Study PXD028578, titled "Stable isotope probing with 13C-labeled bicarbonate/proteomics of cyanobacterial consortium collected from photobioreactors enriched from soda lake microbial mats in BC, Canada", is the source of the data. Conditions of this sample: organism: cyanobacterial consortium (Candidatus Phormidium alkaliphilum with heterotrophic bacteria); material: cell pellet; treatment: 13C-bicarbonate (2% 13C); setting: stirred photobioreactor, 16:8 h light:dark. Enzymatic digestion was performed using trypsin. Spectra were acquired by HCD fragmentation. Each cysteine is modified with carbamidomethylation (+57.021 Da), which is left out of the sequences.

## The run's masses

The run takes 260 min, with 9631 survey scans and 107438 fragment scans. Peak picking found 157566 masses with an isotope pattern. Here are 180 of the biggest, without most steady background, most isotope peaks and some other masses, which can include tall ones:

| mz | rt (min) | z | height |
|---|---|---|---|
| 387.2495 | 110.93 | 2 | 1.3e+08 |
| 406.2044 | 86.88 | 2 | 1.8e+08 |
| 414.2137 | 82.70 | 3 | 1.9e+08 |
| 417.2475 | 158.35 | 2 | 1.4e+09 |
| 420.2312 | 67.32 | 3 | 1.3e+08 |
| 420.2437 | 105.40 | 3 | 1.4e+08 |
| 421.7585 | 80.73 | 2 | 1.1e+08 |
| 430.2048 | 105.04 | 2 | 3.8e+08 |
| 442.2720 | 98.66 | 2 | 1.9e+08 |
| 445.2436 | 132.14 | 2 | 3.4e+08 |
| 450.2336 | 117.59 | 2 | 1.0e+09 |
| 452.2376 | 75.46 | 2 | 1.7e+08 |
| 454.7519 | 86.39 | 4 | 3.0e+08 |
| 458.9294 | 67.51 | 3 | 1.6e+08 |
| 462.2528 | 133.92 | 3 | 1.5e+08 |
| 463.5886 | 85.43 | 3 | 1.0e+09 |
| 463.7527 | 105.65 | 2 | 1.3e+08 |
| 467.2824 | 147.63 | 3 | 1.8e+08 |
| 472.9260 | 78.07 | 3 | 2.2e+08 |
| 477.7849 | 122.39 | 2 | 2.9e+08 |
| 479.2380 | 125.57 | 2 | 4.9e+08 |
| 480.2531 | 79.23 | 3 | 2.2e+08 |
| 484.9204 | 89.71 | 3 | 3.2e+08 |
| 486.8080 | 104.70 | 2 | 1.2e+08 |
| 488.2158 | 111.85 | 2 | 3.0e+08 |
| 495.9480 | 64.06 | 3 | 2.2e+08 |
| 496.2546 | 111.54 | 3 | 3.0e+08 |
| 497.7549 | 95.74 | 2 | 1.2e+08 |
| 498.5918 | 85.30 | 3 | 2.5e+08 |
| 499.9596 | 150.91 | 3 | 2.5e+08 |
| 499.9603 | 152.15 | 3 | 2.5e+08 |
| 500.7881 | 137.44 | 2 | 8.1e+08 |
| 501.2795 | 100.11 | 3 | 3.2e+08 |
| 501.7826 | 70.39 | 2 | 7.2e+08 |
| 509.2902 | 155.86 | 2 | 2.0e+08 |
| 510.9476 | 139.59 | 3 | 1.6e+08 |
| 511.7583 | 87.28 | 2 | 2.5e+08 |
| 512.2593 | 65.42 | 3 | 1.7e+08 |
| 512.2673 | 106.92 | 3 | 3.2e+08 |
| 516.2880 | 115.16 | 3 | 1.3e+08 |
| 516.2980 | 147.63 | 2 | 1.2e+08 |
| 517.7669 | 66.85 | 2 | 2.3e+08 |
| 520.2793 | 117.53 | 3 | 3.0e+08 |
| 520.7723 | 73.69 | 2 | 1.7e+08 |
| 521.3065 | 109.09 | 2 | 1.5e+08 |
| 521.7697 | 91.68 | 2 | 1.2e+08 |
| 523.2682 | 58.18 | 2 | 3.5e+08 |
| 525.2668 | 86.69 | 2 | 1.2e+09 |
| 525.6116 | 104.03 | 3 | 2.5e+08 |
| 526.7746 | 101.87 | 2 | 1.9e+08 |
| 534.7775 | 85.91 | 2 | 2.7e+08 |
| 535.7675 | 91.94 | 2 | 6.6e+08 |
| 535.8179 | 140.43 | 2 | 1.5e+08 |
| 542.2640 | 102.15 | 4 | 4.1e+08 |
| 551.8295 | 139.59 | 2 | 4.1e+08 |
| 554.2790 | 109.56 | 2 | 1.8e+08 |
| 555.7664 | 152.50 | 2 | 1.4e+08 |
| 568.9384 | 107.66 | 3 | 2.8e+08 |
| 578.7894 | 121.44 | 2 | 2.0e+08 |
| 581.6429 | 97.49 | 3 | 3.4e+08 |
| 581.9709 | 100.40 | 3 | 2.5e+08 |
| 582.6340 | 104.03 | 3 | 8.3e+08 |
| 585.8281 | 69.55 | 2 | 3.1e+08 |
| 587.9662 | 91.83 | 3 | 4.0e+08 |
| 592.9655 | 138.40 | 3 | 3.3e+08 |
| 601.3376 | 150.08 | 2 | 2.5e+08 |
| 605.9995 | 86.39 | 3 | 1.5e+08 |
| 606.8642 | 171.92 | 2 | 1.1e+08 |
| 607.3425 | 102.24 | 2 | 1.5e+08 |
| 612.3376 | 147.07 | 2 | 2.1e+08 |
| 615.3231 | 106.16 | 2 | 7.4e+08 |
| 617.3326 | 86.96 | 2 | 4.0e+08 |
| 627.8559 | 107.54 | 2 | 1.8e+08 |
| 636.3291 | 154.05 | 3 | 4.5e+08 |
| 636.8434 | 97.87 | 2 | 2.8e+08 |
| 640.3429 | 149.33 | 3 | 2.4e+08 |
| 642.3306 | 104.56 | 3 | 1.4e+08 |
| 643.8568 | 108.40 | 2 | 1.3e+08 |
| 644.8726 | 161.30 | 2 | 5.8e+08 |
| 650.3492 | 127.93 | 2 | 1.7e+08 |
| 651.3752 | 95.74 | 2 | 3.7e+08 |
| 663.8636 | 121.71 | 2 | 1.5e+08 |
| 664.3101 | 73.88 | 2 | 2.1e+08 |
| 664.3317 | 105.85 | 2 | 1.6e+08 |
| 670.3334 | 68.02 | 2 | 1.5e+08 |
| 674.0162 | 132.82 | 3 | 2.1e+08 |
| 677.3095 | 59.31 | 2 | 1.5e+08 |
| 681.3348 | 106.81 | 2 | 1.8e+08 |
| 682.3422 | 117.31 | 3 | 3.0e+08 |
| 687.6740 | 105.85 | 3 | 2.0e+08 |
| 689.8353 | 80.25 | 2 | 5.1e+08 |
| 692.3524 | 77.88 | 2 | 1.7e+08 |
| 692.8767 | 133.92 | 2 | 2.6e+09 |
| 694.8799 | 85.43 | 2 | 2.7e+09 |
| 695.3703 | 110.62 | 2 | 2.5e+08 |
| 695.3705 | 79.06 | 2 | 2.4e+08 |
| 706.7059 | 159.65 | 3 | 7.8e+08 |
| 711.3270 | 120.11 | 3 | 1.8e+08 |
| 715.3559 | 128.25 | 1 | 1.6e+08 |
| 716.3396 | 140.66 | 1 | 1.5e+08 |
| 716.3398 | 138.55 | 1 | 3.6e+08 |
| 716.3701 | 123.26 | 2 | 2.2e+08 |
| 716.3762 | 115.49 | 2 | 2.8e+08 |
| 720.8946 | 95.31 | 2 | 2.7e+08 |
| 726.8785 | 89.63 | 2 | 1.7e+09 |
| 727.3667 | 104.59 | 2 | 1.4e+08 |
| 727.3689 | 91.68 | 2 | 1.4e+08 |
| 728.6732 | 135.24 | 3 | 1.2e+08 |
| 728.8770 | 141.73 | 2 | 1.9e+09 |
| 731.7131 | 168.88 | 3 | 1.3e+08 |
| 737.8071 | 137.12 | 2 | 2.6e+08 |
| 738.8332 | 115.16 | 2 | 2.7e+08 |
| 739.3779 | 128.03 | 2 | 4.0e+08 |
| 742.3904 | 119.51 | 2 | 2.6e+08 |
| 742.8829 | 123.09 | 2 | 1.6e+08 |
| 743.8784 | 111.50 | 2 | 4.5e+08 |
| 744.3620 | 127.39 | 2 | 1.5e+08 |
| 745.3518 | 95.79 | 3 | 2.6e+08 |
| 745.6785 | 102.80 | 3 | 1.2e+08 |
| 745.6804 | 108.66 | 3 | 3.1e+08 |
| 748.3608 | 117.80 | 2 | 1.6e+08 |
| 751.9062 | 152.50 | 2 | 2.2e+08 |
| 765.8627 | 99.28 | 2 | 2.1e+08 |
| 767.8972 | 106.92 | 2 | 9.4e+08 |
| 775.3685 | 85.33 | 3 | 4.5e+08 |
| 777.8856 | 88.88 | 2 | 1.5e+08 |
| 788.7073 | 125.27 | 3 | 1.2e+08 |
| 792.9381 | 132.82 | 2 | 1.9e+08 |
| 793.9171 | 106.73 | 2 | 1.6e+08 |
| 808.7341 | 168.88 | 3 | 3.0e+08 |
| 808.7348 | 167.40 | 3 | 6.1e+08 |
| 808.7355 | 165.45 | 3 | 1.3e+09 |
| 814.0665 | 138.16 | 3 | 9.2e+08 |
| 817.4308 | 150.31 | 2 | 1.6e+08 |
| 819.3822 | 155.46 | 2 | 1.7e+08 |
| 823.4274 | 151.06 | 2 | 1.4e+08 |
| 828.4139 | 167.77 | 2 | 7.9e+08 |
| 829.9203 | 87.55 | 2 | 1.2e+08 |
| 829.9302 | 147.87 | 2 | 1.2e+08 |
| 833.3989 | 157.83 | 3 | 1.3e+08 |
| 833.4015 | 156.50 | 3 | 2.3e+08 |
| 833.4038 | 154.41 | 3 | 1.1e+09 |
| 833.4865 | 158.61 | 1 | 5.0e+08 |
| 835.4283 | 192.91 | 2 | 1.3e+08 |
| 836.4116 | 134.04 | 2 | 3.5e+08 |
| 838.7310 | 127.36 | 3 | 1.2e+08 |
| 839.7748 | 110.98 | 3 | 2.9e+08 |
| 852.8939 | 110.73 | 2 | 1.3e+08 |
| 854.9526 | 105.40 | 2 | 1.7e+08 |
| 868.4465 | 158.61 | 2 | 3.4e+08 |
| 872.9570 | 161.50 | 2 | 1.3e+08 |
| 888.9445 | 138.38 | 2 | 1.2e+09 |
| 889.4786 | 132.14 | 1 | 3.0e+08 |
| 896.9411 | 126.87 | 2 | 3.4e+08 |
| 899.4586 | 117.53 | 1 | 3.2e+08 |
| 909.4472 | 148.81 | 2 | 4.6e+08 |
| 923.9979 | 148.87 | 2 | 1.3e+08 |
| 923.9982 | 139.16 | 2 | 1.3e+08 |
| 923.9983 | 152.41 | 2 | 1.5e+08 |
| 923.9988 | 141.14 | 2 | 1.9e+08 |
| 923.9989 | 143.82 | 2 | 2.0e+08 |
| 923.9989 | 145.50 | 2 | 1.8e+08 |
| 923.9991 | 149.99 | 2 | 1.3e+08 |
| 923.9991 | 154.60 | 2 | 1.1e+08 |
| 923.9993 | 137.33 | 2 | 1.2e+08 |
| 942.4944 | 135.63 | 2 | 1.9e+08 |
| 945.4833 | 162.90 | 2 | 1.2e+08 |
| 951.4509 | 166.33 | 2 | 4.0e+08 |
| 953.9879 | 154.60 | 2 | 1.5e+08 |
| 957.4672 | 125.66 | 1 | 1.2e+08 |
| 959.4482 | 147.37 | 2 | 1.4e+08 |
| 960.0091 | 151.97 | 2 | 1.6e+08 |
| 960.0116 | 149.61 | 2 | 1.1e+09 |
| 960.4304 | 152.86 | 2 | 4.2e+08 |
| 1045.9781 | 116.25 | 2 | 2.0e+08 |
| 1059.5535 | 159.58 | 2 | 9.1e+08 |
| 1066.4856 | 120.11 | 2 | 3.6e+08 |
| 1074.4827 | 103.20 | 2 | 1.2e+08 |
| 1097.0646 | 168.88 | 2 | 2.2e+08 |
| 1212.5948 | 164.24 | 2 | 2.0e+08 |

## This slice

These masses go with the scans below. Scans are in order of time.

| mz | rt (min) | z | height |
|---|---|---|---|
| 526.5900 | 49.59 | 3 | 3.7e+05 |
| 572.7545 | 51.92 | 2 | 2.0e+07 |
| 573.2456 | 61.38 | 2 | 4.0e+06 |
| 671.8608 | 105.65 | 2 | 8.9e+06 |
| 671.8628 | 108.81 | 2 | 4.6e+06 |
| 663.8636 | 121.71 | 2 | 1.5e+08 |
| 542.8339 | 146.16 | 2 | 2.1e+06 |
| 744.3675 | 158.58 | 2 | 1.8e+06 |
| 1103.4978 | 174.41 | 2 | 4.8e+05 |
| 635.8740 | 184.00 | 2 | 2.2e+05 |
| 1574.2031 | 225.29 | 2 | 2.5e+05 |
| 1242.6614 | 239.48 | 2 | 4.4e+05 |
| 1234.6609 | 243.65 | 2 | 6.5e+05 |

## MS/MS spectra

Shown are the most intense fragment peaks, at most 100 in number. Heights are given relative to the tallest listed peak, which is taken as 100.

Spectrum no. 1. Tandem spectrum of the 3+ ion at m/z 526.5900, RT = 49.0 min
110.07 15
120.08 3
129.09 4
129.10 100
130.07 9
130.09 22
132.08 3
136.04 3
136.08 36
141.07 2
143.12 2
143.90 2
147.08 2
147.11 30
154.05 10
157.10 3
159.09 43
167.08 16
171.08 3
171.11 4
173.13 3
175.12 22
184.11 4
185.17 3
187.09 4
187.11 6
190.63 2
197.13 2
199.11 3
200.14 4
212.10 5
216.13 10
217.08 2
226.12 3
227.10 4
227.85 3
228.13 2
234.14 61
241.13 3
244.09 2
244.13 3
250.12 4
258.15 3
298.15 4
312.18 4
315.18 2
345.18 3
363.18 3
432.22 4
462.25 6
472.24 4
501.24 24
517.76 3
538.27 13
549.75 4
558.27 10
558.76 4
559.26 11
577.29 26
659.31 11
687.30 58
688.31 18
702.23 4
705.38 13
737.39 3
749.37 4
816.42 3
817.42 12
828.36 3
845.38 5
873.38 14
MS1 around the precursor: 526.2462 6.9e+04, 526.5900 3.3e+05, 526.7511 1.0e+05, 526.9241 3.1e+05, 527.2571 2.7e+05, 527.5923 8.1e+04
Peak assignments: nothing assigned
Putative IDs: no peptide assigned

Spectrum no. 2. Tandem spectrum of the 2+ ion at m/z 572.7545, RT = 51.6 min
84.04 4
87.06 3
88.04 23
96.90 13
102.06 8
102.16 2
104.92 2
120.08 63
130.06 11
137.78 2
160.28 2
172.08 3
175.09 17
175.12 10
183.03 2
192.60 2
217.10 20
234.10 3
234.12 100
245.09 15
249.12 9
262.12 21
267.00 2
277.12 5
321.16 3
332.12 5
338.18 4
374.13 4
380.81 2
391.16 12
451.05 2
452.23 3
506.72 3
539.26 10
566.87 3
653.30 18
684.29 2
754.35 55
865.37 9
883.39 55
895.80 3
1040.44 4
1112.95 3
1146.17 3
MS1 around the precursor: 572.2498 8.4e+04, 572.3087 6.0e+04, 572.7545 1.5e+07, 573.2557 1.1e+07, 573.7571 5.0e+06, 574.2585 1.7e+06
Peak assignments:
- 175.12: y1 +R
- 338.18: y2 +Y
- 452.23: y3 +N
- 539.26: y4 +S
- 653.30: y5 +N
- 754.35: y6 +T
- 883.39: y7 +E
- 262.12: b2 +NF
- 391.16: b3 +E
- 321.16: y2-NH3
- 865.37: y7-H2O
- 506.72: y8-H2O++
- 245.09: b2-NH3
- 374.13: b3-NH3
- 87.06: a1
- 234.12: a2
- 249.12: internal FE-CO
- 277.12: internal FE
- 84.04: E-H2O immonium
- 102.06: E immonium
- 120.08: F immonium
Putative IDs:
* NFETNSNYR - very strong, 99%

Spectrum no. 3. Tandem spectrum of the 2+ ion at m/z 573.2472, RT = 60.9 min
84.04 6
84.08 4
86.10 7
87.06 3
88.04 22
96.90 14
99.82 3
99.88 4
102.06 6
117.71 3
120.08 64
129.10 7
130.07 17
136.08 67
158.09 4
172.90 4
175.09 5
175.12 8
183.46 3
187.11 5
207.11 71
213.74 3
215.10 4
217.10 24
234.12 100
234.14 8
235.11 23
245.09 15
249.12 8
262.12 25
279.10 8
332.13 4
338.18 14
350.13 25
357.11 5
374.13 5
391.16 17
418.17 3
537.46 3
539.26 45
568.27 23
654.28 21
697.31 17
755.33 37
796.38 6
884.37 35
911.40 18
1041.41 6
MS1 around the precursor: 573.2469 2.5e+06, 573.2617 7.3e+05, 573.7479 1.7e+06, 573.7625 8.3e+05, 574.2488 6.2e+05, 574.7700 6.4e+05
Against scan 2, the neutral mass is about 0.99 Da heavier. Shared peaks include that scan's b2, b3, y1, y2 and y4. Moved by the same mass: that scan's y5 to 654.28, y6 to 755.33, y7 to 884.37.
Peak assignments:
- 175.12: y1 +R
- 338.18: y2 +Y
- 539.26: y4 +SN
- 654.28: y5 +N(deam)
- 755.33: y6 +T
- 884.37: y7 +E
- 262.12: b2 +NF
- 391.16: b3 +E
- 158.09: y1-NH3
- 245.09: b2-NH3
- 374.13: b3-NH3
- 87.06: a1
- 234.12: a2
- 84.04: E-H2O immonium
- 102.06: E immonium
- 120.08: F immonium
- 136.08: Y immonium
Putative IDs:
* NFETN(deam)SNYR - very strong, 98%

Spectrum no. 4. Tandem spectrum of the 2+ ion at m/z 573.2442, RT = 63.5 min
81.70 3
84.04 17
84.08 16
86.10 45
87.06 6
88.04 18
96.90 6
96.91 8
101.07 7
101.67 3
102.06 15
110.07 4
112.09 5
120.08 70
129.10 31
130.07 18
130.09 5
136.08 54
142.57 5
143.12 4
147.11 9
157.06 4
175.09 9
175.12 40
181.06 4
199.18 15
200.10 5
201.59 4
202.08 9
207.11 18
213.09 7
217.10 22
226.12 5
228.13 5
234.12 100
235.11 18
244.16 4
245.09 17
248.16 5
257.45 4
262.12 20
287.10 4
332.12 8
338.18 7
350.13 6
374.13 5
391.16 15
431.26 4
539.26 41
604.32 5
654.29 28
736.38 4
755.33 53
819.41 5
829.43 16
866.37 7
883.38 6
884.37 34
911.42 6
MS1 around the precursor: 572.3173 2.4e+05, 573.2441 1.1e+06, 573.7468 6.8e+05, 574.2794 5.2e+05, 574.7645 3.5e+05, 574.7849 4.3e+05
Same precursor as scan 3, but 3 min later. Recurring here: that scan's b2, b3, y1, y2, y4, y5, y6 and y7.
Peak assignments:
- 175.12: y1 +R
- 338.18: y2 +Y
- 539.26: y4 +SN
- 654.29: y5 +N(deam)
- 755.33: y6 +T
- 884.37: y7 +E
- 262.12: b2 +NF
- 391.16: b3 +E
- 866.37: y7-H2O
- 245.09: b2-NH3
- 374.13: b3-NH3
- 87.06: a1
- 234.12: a2
- 202.08: internal SN
- 84.04: E-H2O immonium
- 102.06: E immonium
- 112.09: R-NH3 immonium
- 120.08: F immonium
- 136.08: Y immonium
Putative IDs:
* NFETN(deam)SNYR - very strong, 99%

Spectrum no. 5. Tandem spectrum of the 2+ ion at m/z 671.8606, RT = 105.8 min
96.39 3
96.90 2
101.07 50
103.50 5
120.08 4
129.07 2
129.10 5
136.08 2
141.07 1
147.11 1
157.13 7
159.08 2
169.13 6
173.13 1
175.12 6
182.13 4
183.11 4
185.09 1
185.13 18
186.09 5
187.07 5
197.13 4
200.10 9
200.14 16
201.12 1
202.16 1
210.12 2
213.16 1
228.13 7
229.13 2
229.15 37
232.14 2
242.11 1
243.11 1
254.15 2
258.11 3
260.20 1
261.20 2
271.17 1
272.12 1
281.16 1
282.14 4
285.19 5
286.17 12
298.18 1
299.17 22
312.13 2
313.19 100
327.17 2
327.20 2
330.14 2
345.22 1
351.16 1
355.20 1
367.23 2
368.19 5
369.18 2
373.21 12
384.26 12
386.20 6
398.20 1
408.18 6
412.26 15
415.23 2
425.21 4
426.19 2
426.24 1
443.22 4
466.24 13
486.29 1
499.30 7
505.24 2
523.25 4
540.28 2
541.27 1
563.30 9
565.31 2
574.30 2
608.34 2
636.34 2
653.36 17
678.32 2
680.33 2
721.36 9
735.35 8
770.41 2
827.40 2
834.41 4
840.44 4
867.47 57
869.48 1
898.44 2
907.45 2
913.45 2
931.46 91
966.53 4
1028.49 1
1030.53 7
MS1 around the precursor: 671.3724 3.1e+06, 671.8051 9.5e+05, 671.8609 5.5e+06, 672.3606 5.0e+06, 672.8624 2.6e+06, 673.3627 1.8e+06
Peak assignments: nothing assigned
Putative IDs: not identified

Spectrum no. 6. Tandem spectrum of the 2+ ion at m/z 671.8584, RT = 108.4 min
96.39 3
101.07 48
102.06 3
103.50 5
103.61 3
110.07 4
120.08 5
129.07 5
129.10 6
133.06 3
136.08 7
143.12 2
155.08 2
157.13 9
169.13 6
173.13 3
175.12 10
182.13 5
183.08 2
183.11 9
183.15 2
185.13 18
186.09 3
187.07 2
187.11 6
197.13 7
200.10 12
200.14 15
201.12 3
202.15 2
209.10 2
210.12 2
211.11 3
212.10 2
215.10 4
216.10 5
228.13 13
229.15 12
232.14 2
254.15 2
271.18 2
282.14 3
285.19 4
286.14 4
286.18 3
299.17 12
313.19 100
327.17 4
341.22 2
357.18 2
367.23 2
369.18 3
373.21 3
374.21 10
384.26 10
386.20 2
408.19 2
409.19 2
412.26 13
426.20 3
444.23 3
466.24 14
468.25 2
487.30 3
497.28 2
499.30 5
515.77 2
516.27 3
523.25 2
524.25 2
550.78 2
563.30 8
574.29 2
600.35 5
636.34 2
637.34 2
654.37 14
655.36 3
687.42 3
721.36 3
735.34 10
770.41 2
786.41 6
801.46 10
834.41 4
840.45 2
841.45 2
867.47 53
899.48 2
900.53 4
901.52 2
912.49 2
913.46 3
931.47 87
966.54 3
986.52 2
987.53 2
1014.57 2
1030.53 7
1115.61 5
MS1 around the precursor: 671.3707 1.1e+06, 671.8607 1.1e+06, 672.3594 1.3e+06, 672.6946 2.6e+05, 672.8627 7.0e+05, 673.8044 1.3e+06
Peak assignments: nothing assigned
Putative IDs: unknown

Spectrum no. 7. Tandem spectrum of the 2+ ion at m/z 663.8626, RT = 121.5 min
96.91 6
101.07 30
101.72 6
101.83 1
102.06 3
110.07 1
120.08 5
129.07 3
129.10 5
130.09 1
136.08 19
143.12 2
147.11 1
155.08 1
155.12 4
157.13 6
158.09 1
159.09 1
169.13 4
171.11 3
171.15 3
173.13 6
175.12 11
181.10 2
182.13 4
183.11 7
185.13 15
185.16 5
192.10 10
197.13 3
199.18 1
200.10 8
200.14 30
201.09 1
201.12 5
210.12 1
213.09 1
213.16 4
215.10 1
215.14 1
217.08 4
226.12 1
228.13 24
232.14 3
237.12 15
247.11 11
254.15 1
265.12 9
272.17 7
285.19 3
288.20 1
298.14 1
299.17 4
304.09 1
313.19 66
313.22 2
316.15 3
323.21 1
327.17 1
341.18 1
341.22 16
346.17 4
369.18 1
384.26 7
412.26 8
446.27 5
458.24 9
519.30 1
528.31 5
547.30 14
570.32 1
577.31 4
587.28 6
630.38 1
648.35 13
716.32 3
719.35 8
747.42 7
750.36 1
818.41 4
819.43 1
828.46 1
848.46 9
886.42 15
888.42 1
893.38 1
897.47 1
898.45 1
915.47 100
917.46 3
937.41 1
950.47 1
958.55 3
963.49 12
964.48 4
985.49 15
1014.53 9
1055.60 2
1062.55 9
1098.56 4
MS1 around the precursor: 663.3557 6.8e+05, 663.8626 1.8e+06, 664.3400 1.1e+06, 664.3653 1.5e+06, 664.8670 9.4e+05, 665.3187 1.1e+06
Peak assignments: nothing assigned
Putative IDs: no peptide assigned

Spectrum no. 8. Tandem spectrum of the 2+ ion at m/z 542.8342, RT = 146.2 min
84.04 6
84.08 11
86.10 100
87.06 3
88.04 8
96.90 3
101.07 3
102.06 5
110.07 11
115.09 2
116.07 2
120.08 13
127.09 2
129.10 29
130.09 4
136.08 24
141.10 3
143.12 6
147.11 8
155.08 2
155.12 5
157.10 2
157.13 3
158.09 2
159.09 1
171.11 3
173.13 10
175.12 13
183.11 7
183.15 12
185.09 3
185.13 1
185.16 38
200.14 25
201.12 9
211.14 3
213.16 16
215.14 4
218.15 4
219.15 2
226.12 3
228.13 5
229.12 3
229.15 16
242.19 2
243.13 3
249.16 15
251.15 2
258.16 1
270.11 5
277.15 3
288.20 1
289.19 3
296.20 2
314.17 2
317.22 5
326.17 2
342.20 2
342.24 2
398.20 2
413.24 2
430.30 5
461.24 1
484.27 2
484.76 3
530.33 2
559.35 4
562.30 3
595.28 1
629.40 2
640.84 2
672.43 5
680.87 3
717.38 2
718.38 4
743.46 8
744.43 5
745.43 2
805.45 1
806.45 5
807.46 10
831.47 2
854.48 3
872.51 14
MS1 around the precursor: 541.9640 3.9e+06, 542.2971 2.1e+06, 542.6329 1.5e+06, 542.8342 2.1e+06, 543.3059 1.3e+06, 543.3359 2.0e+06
Peak assignments:
- 147.11: y1 +K
- 317.22: y3 +GL
- 430.30: y4 +L
- 559.35: y5 +E
- 672.43: y6 +I
- 743.46: y7 +A
- 872.51: y8 +E
- 213.16: b2 +VL
- 342.20: b3 +E
- 413.24: b4 +A
- 129.10: y1-H2O
- 130.09: y1-NH3
- 242.19: y2-H2O
- 807.46: b8-H2O
- 185.16: a2
- 314.17: internal LEA
- 84.04: E-H2O immonium
- 84.08: K-NH3 immonium
- 86.10: L/I immonium
- 102.06: E immonium
Putative IDs:
* VLEAIELGLK - very strong, 99%

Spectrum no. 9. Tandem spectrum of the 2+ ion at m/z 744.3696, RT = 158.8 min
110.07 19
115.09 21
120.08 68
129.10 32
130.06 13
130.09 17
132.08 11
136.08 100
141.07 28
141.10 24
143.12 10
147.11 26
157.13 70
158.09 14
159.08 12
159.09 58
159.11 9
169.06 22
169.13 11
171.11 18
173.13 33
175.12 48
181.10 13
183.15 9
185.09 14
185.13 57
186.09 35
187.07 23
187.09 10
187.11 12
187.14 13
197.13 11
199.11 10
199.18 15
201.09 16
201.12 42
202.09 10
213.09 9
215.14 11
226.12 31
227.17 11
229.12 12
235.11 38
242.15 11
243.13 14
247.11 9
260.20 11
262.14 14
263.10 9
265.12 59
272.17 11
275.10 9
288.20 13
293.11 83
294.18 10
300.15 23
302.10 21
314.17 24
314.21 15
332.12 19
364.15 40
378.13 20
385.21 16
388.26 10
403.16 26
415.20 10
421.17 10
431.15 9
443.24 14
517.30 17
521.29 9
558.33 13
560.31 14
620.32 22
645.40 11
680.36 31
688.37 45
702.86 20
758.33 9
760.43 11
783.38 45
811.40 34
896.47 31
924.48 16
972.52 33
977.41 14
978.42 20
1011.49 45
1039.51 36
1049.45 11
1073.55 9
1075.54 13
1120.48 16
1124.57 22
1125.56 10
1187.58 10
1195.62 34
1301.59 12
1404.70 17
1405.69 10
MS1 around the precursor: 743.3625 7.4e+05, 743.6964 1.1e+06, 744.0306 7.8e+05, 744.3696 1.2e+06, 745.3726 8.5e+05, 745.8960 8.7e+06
Peak assignments:
- 175.12: y1 +R
- 620.32: y5
- 783.38: y6 +Y
- 896.47: y7 +L
- 1011.49: y8 +D
- 1124.57: y9 +L
- 1195.62: y10 +A
- 293.11: b2 +YE
- 364.15: b3 +A
- 158.09: y1-NH3
- 275.10: b2-H2O
- 265.12: a2
- 300.15: internal ALD
- 314.17: internal EAL
- 136.08: Y immonium
Putative IDs:
* YEALDLYTCLAR - strong, 90%

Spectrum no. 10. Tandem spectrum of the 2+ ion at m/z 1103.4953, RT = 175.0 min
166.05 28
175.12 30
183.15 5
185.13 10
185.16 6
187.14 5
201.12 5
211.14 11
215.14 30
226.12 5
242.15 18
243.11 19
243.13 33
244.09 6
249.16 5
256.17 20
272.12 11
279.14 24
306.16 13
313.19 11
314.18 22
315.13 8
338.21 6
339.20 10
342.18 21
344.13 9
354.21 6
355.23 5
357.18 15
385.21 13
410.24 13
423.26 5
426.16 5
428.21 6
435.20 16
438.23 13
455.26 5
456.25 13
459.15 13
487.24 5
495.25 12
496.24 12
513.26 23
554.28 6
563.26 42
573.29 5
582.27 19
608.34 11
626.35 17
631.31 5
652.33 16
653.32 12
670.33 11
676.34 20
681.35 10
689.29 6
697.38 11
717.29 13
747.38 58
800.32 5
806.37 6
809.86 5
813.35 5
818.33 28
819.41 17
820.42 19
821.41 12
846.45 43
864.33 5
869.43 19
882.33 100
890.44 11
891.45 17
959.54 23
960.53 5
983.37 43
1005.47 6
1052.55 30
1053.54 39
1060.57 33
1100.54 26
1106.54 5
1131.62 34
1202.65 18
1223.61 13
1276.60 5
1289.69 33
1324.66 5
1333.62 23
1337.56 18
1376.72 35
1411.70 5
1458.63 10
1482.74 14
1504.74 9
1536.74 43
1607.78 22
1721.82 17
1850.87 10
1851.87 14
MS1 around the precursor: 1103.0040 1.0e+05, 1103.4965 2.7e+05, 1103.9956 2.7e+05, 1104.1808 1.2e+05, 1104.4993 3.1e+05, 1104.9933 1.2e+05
Peak assignments:
- 166.05: y1 +M(ox)
- 279.14: y2 +L
- 882.33: y8
- 983.37: y9 +T
- 1337.56: y13
- 272.12: b3 +EAA
- 385.21: b4 +L
- 513.26: b5 +Q
- 626.35: b6 +I
- 697.38: b7 +A
- 869.43: b9 +GD
- 1223.61: b13
- 1324.66: b14 +T
- 215.14: y2-CH4SO
- 818.33: y8-CH4SO
- 864.33: y8-H2O
- 495.25: b5-H2O
- 496.24: b5-NH3
- 608.34: b6-H2O
- 242.15: internal IAG
- 244.09: internal AGD
- 256.17: internal AAL
- 313.19: internal ALQ
- 355.23: internal LQI
- 357.18: internal IAGD
- 456.25: internal PSGIT
Putative IDs:
* EAALQIAGDPSGITPGDCSSLM(ox) - strong, 90%

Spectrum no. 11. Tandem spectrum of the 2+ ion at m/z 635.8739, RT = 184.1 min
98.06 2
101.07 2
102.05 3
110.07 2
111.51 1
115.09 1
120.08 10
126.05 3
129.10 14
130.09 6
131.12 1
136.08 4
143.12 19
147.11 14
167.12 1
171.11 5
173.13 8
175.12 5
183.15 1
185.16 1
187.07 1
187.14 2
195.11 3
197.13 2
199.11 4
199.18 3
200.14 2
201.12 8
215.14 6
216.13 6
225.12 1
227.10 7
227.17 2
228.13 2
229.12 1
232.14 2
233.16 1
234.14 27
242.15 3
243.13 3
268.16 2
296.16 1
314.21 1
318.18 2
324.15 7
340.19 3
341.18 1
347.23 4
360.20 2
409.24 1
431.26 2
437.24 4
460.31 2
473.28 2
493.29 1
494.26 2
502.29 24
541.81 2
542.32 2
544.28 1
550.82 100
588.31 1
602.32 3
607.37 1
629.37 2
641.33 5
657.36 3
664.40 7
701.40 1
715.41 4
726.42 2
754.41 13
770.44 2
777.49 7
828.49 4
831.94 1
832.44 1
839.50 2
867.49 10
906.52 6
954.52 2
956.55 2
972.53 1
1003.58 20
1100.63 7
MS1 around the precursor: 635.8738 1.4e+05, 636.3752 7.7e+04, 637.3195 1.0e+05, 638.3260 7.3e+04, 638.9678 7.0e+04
Peak assignments:
- 147.11: y1 +K
- 234.14: y2 +S
- 347.23: y3 +I
- 460.31: y4 +L
- 664.40: y6 +GF
- 777.49: y7 +L
- 906.52: y8 +E
- 1003.58: y9 +P
- 502.29: y9++
- 1100.63: y10 +P
- 550.82: y10++
- 171.11: b2 +GL
- 268.16: b3 +P
- 494.26: b5 +PE
- 129.10: y1-H2O
- 130.09: y1-NH3
- 216.13: y2-H2O
- 493.29: y9-H2O++
- 541.81: y10-H2O++
- 143.12: a2
- 167.12: internal PP-CO
- 173.13: internal IS-CO
- 195.11: internal PP
- 199.11: internal PE-CO
- 199.18: internal LI-CO
- 201.12: internal IS
- 215.14: internal EL-CO
- 225.12: internal EL-H2O
- 227.10: internal PE
- 227.17: internal LI
- 243.13: internal EL
- 314.21: internal LIS
- 318.18: internal LGF
- 324.15: internal PPE
- 340.19: internal PEL
- 431.26: internal LGFL
- 437.24: internal LPPE
- 544.28: internal PELGF
- 641.33: internal PPELGF
- 657.36: internal PELGFL
- 102.05: E immonium
- 120.08: F immonium
- 542.32: y10-H2O++ isotope
Putative IDs:
* GLPPELGFLISK - very strong, 99%

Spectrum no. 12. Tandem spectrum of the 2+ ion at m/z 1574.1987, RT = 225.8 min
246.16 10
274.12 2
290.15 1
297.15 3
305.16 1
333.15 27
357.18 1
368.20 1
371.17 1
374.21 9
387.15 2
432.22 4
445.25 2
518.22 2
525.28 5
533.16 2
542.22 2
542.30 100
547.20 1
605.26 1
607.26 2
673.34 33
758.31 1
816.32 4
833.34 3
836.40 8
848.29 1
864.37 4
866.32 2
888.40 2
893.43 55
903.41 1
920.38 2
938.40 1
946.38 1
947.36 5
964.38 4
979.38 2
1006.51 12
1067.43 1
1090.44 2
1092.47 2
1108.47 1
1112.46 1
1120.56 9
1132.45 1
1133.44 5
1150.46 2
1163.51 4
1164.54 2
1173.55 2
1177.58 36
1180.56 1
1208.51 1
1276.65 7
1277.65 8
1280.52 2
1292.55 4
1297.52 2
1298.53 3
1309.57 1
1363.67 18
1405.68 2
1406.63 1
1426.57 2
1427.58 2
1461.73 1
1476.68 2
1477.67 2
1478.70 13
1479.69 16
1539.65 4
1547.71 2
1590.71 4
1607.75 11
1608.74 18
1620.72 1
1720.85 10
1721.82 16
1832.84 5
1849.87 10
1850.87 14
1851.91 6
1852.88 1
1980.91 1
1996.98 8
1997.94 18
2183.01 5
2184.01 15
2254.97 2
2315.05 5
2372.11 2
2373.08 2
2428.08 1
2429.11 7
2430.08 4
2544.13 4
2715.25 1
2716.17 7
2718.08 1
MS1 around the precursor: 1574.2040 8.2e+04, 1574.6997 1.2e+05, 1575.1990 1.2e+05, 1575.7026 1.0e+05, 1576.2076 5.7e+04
Peak assignments: nothing assigned
Putative IDs: no reliable match

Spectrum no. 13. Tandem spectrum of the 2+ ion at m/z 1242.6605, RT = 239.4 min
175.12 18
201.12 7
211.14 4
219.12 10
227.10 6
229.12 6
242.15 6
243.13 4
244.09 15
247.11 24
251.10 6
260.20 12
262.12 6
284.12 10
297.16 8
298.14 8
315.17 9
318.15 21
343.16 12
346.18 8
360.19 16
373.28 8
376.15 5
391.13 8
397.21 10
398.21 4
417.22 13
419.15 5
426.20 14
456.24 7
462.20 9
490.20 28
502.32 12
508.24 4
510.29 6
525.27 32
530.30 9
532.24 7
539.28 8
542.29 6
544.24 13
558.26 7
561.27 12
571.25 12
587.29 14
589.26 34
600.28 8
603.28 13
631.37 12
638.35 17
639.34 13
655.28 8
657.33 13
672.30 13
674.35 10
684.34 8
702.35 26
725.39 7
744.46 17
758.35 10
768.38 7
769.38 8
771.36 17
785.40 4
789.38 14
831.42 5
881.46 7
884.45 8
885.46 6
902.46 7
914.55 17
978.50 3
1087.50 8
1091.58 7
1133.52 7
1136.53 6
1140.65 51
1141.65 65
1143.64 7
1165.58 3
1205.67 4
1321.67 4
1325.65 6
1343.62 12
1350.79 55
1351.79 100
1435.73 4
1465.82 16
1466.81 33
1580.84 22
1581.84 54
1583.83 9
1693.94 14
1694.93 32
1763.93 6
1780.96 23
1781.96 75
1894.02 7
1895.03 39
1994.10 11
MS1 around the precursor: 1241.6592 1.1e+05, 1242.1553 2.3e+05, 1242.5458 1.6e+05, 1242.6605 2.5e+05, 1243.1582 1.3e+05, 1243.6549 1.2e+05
Peak assignments:
- 260.20: y2 +LK
- 373.28: y3 +I
- 502.32: y4 +E
- 631.37: y5 +E
- 744.46: y6 +L
- 914.55: y8 +GI
- 1140.65: y10 +PE
- 1350.79: y12 +PL
- 1465.82: y13 +D
- 1580.84: y14 +D
- 1693.94: y15 +L
- 1780.96: y16 +S
- 1894.02: y17 +L
- 244.09: b3 +GDA
- 343.16: b4 +V
- 490.20: b5 +M(ox)
- 589.26: b6 +V
- 702.35: b7 +L
- 789.38: b8 +S
- 902.46: b9 +L
- 1763.93: y16-NH3
- 426.20: b5-CH4SO
- 525.27: b6-CH4SO
- 571.25: b6-H2O
- 638.35: b7-CH4SO
- 684.34: b7-H2O
- 725.39: b8-CH4SO
- 771.36: b8-H2O
- 884.45: b9-H2O
- 1165.58: b12-CH4SO
- 315.17: a4
- 462.20: a5
- 561.27: a6
- 674.35: a7
- 284.12: internal PEG
- 318.15: internal AVM(ox)
- 346.18: internal VM(ox)V
- 360.19: internal M(ox)VL
- 397.21: internal LPEG
- 417.22: internal AVM(ox)V
- 510.29: internal PEGIL
- 1141.65: y10 isotope
- 1351.79: y12 isotope
- 1466.81: y13 isotope
- 1581.84: y14 isotope
- 1781.96: y16 isotope
- 1895.03: y17 isotope
Putative IDs:
* GDAVM(ox)VLSLDDPLPEGILEEILK at M+2 - very strong, 99%

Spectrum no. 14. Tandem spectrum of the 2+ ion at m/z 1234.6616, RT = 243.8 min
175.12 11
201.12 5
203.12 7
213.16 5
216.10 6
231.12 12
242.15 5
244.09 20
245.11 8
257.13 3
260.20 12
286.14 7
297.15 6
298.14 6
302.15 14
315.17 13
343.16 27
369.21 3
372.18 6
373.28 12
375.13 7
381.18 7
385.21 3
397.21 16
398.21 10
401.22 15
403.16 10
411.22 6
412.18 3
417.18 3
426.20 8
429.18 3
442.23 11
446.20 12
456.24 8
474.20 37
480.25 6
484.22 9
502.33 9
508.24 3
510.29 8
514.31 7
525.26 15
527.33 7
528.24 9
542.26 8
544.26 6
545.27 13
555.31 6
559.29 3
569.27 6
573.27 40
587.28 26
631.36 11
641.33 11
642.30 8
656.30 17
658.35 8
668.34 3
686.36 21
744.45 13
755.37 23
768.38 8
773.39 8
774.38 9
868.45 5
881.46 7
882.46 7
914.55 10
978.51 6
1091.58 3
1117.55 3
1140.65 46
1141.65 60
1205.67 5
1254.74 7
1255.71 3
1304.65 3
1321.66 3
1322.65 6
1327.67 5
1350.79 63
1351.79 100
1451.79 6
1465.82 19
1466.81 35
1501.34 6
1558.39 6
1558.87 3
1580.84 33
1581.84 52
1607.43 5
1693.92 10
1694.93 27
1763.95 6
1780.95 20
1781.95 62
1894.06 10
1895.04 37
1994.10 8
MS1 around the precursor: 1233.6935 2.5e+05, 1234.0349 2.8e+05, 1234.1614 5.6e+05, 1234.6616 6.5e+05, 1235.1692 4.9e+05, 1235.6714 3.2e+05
Peak assignments:
- 260.20: y2 +LK
- 373.28: y3 +I
- 502.33: y4 +E
- 631.36: y5 +E
- 744.45: y6 +L
- 914.55: y8 +GI
- 1140.65: y10 +PE
- 1350.79: y12 +PL
- 1465.82: y13 +D
- 1580.84: y14 +D
- 1693.92: y15 +L
- 1780.95: y16 +S
- 244.09: b3 +GDA
- 343.16: b4 +V
- 474.20: b5 +M
- 573.27: b6 +V
- 686.36: b7 +L
- 773.39: b8 +S
- 882.46: y16-NH3++
- 668.34: b7-H2O
- 755.37: b8-H2O
- 868.45: b9-H2O
- 216.10: a3
- 315.17: a4
- 446.20: a5
- 545.27: a6
- 286.14: internal DAV
- 302.15: internal AVM
- 372.18: internal LEE
- 397.21: internal LPEG
- 401.22: internal AVMV
- 417.18: internal DAVM
- 510.29: internal PEGIL
- 1141.65: y10 isotope
- 1351.79: y12 isotope
- 1466.81: y13 isotope
- 1581.84: y14 isotope
- 1694.93: y15 isotope
- 1781.95: y16 isotope
Putative IDs:
* GDAVMVLSLDDPLPEGILEEILK at M+2 - very strong, 99%

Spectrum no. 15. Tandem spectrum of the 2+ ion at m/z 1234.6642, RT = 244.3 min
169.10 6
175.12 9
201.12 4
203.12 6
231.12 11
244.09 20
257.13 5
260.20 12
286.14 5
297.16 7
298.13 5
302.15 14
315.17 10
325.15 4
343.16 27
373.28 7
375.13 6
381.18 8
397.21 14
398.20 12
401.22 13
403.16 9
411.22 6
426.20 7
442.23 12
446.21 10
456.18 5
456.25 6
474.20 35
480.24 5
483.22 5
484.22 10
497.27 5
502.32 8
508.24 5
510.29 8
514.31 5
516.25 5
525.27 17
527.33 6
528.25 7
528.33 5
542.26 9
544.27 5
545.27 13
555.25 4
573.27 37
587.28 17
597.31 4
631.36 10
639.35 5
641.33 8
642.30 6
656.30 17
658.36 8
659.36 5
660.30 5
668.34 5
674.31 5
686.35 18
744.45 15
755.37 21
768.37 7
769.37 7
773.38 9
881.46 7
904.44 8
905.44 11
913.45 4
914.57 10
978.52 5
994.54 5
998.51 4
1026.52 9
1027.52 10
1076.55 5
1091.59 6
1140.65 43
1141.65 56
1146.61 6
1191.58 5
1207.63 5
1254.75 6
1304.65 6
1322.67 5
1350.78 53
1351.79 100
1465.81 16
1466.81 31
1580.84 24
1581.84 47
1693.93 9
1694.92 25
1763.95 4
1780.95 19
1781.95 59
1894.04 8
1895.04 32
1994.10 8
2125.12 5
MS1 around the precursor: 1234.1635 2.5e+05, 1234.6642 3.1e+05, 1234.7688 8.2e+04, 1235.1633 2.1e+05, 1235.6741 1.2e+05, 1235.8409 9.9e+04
Peak assignments:
- 260.20: y2 +LK
- 373.28: y3 +I
- 502.32: y4 +E
- 631.36: y5 +E
- 744.45: y6 +L
- 1140.65: y10
- 1350.78: y12 +PL
- 1465.81: y13 +D
- 1580.84: y14 +D
- 1693.93: y15 +L
- 1780.95: y16 +S
- 1894.04: y17 +L
- 244.09: b3 +GDA
- 343.16: b4 +V
- 474.20: b5 +M
- 573.27: b6 +V
- 686.35: b7 +L
- 773.38: b8 +S
- 325.15: b4-H2O
- 555.25: b6-H2O
- 668.34: b7-H2O
- 755.37: b8-H2O
- 315.17: a4
- 446.21: a5
- 545.27: a6
- 286.14: internal DAV
- 302.15: internal AVM
- 397.21: internal LPEG
- 401.22: internal AVMV
- 510.29: internal PEGIL
- 1141.65: y10 isotope
- 1351.79: y12 isotope
- 1466.81: y13 isotope
- 1581.84: y14 isotope
- 1694.92: y15 isotope
- 1781.95: y16 isotope
- 1895.04: y17 isotope
Putative IDs:
* GDAVMVLSLDDPLPEGILEEILK at M+2 - very strong, 99%

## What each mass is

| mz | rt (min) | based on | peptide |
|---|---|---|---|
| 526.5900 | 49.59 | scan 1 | no label |
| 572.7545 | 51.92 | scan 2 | NFETNSNYR |
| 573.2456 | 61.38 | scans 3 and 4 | NFETN(deam)SNYR |
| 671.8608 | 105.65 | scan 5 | no label |
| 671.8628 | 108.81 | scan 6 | no label |
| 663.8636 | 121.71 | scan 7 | no label |
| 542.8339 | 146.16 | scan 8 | VLEAIELGLK |
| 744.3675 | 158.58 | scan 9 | YEALDLYTCLAR |
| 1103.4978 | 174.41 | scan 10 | EAALQIAGDPSGITPGDCSSLM(ox) |
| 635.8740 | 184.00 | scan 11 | GLPPELGFLISK |
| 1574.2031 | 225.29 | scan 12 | no label |
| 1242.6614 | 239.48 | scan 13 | GDAVM(ox)VLSLDDPLPEGILEEILK at M+2 |
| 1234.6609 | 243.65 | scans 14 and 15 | GDAVMVLSLDDPLPEGILEEILK at M+2 |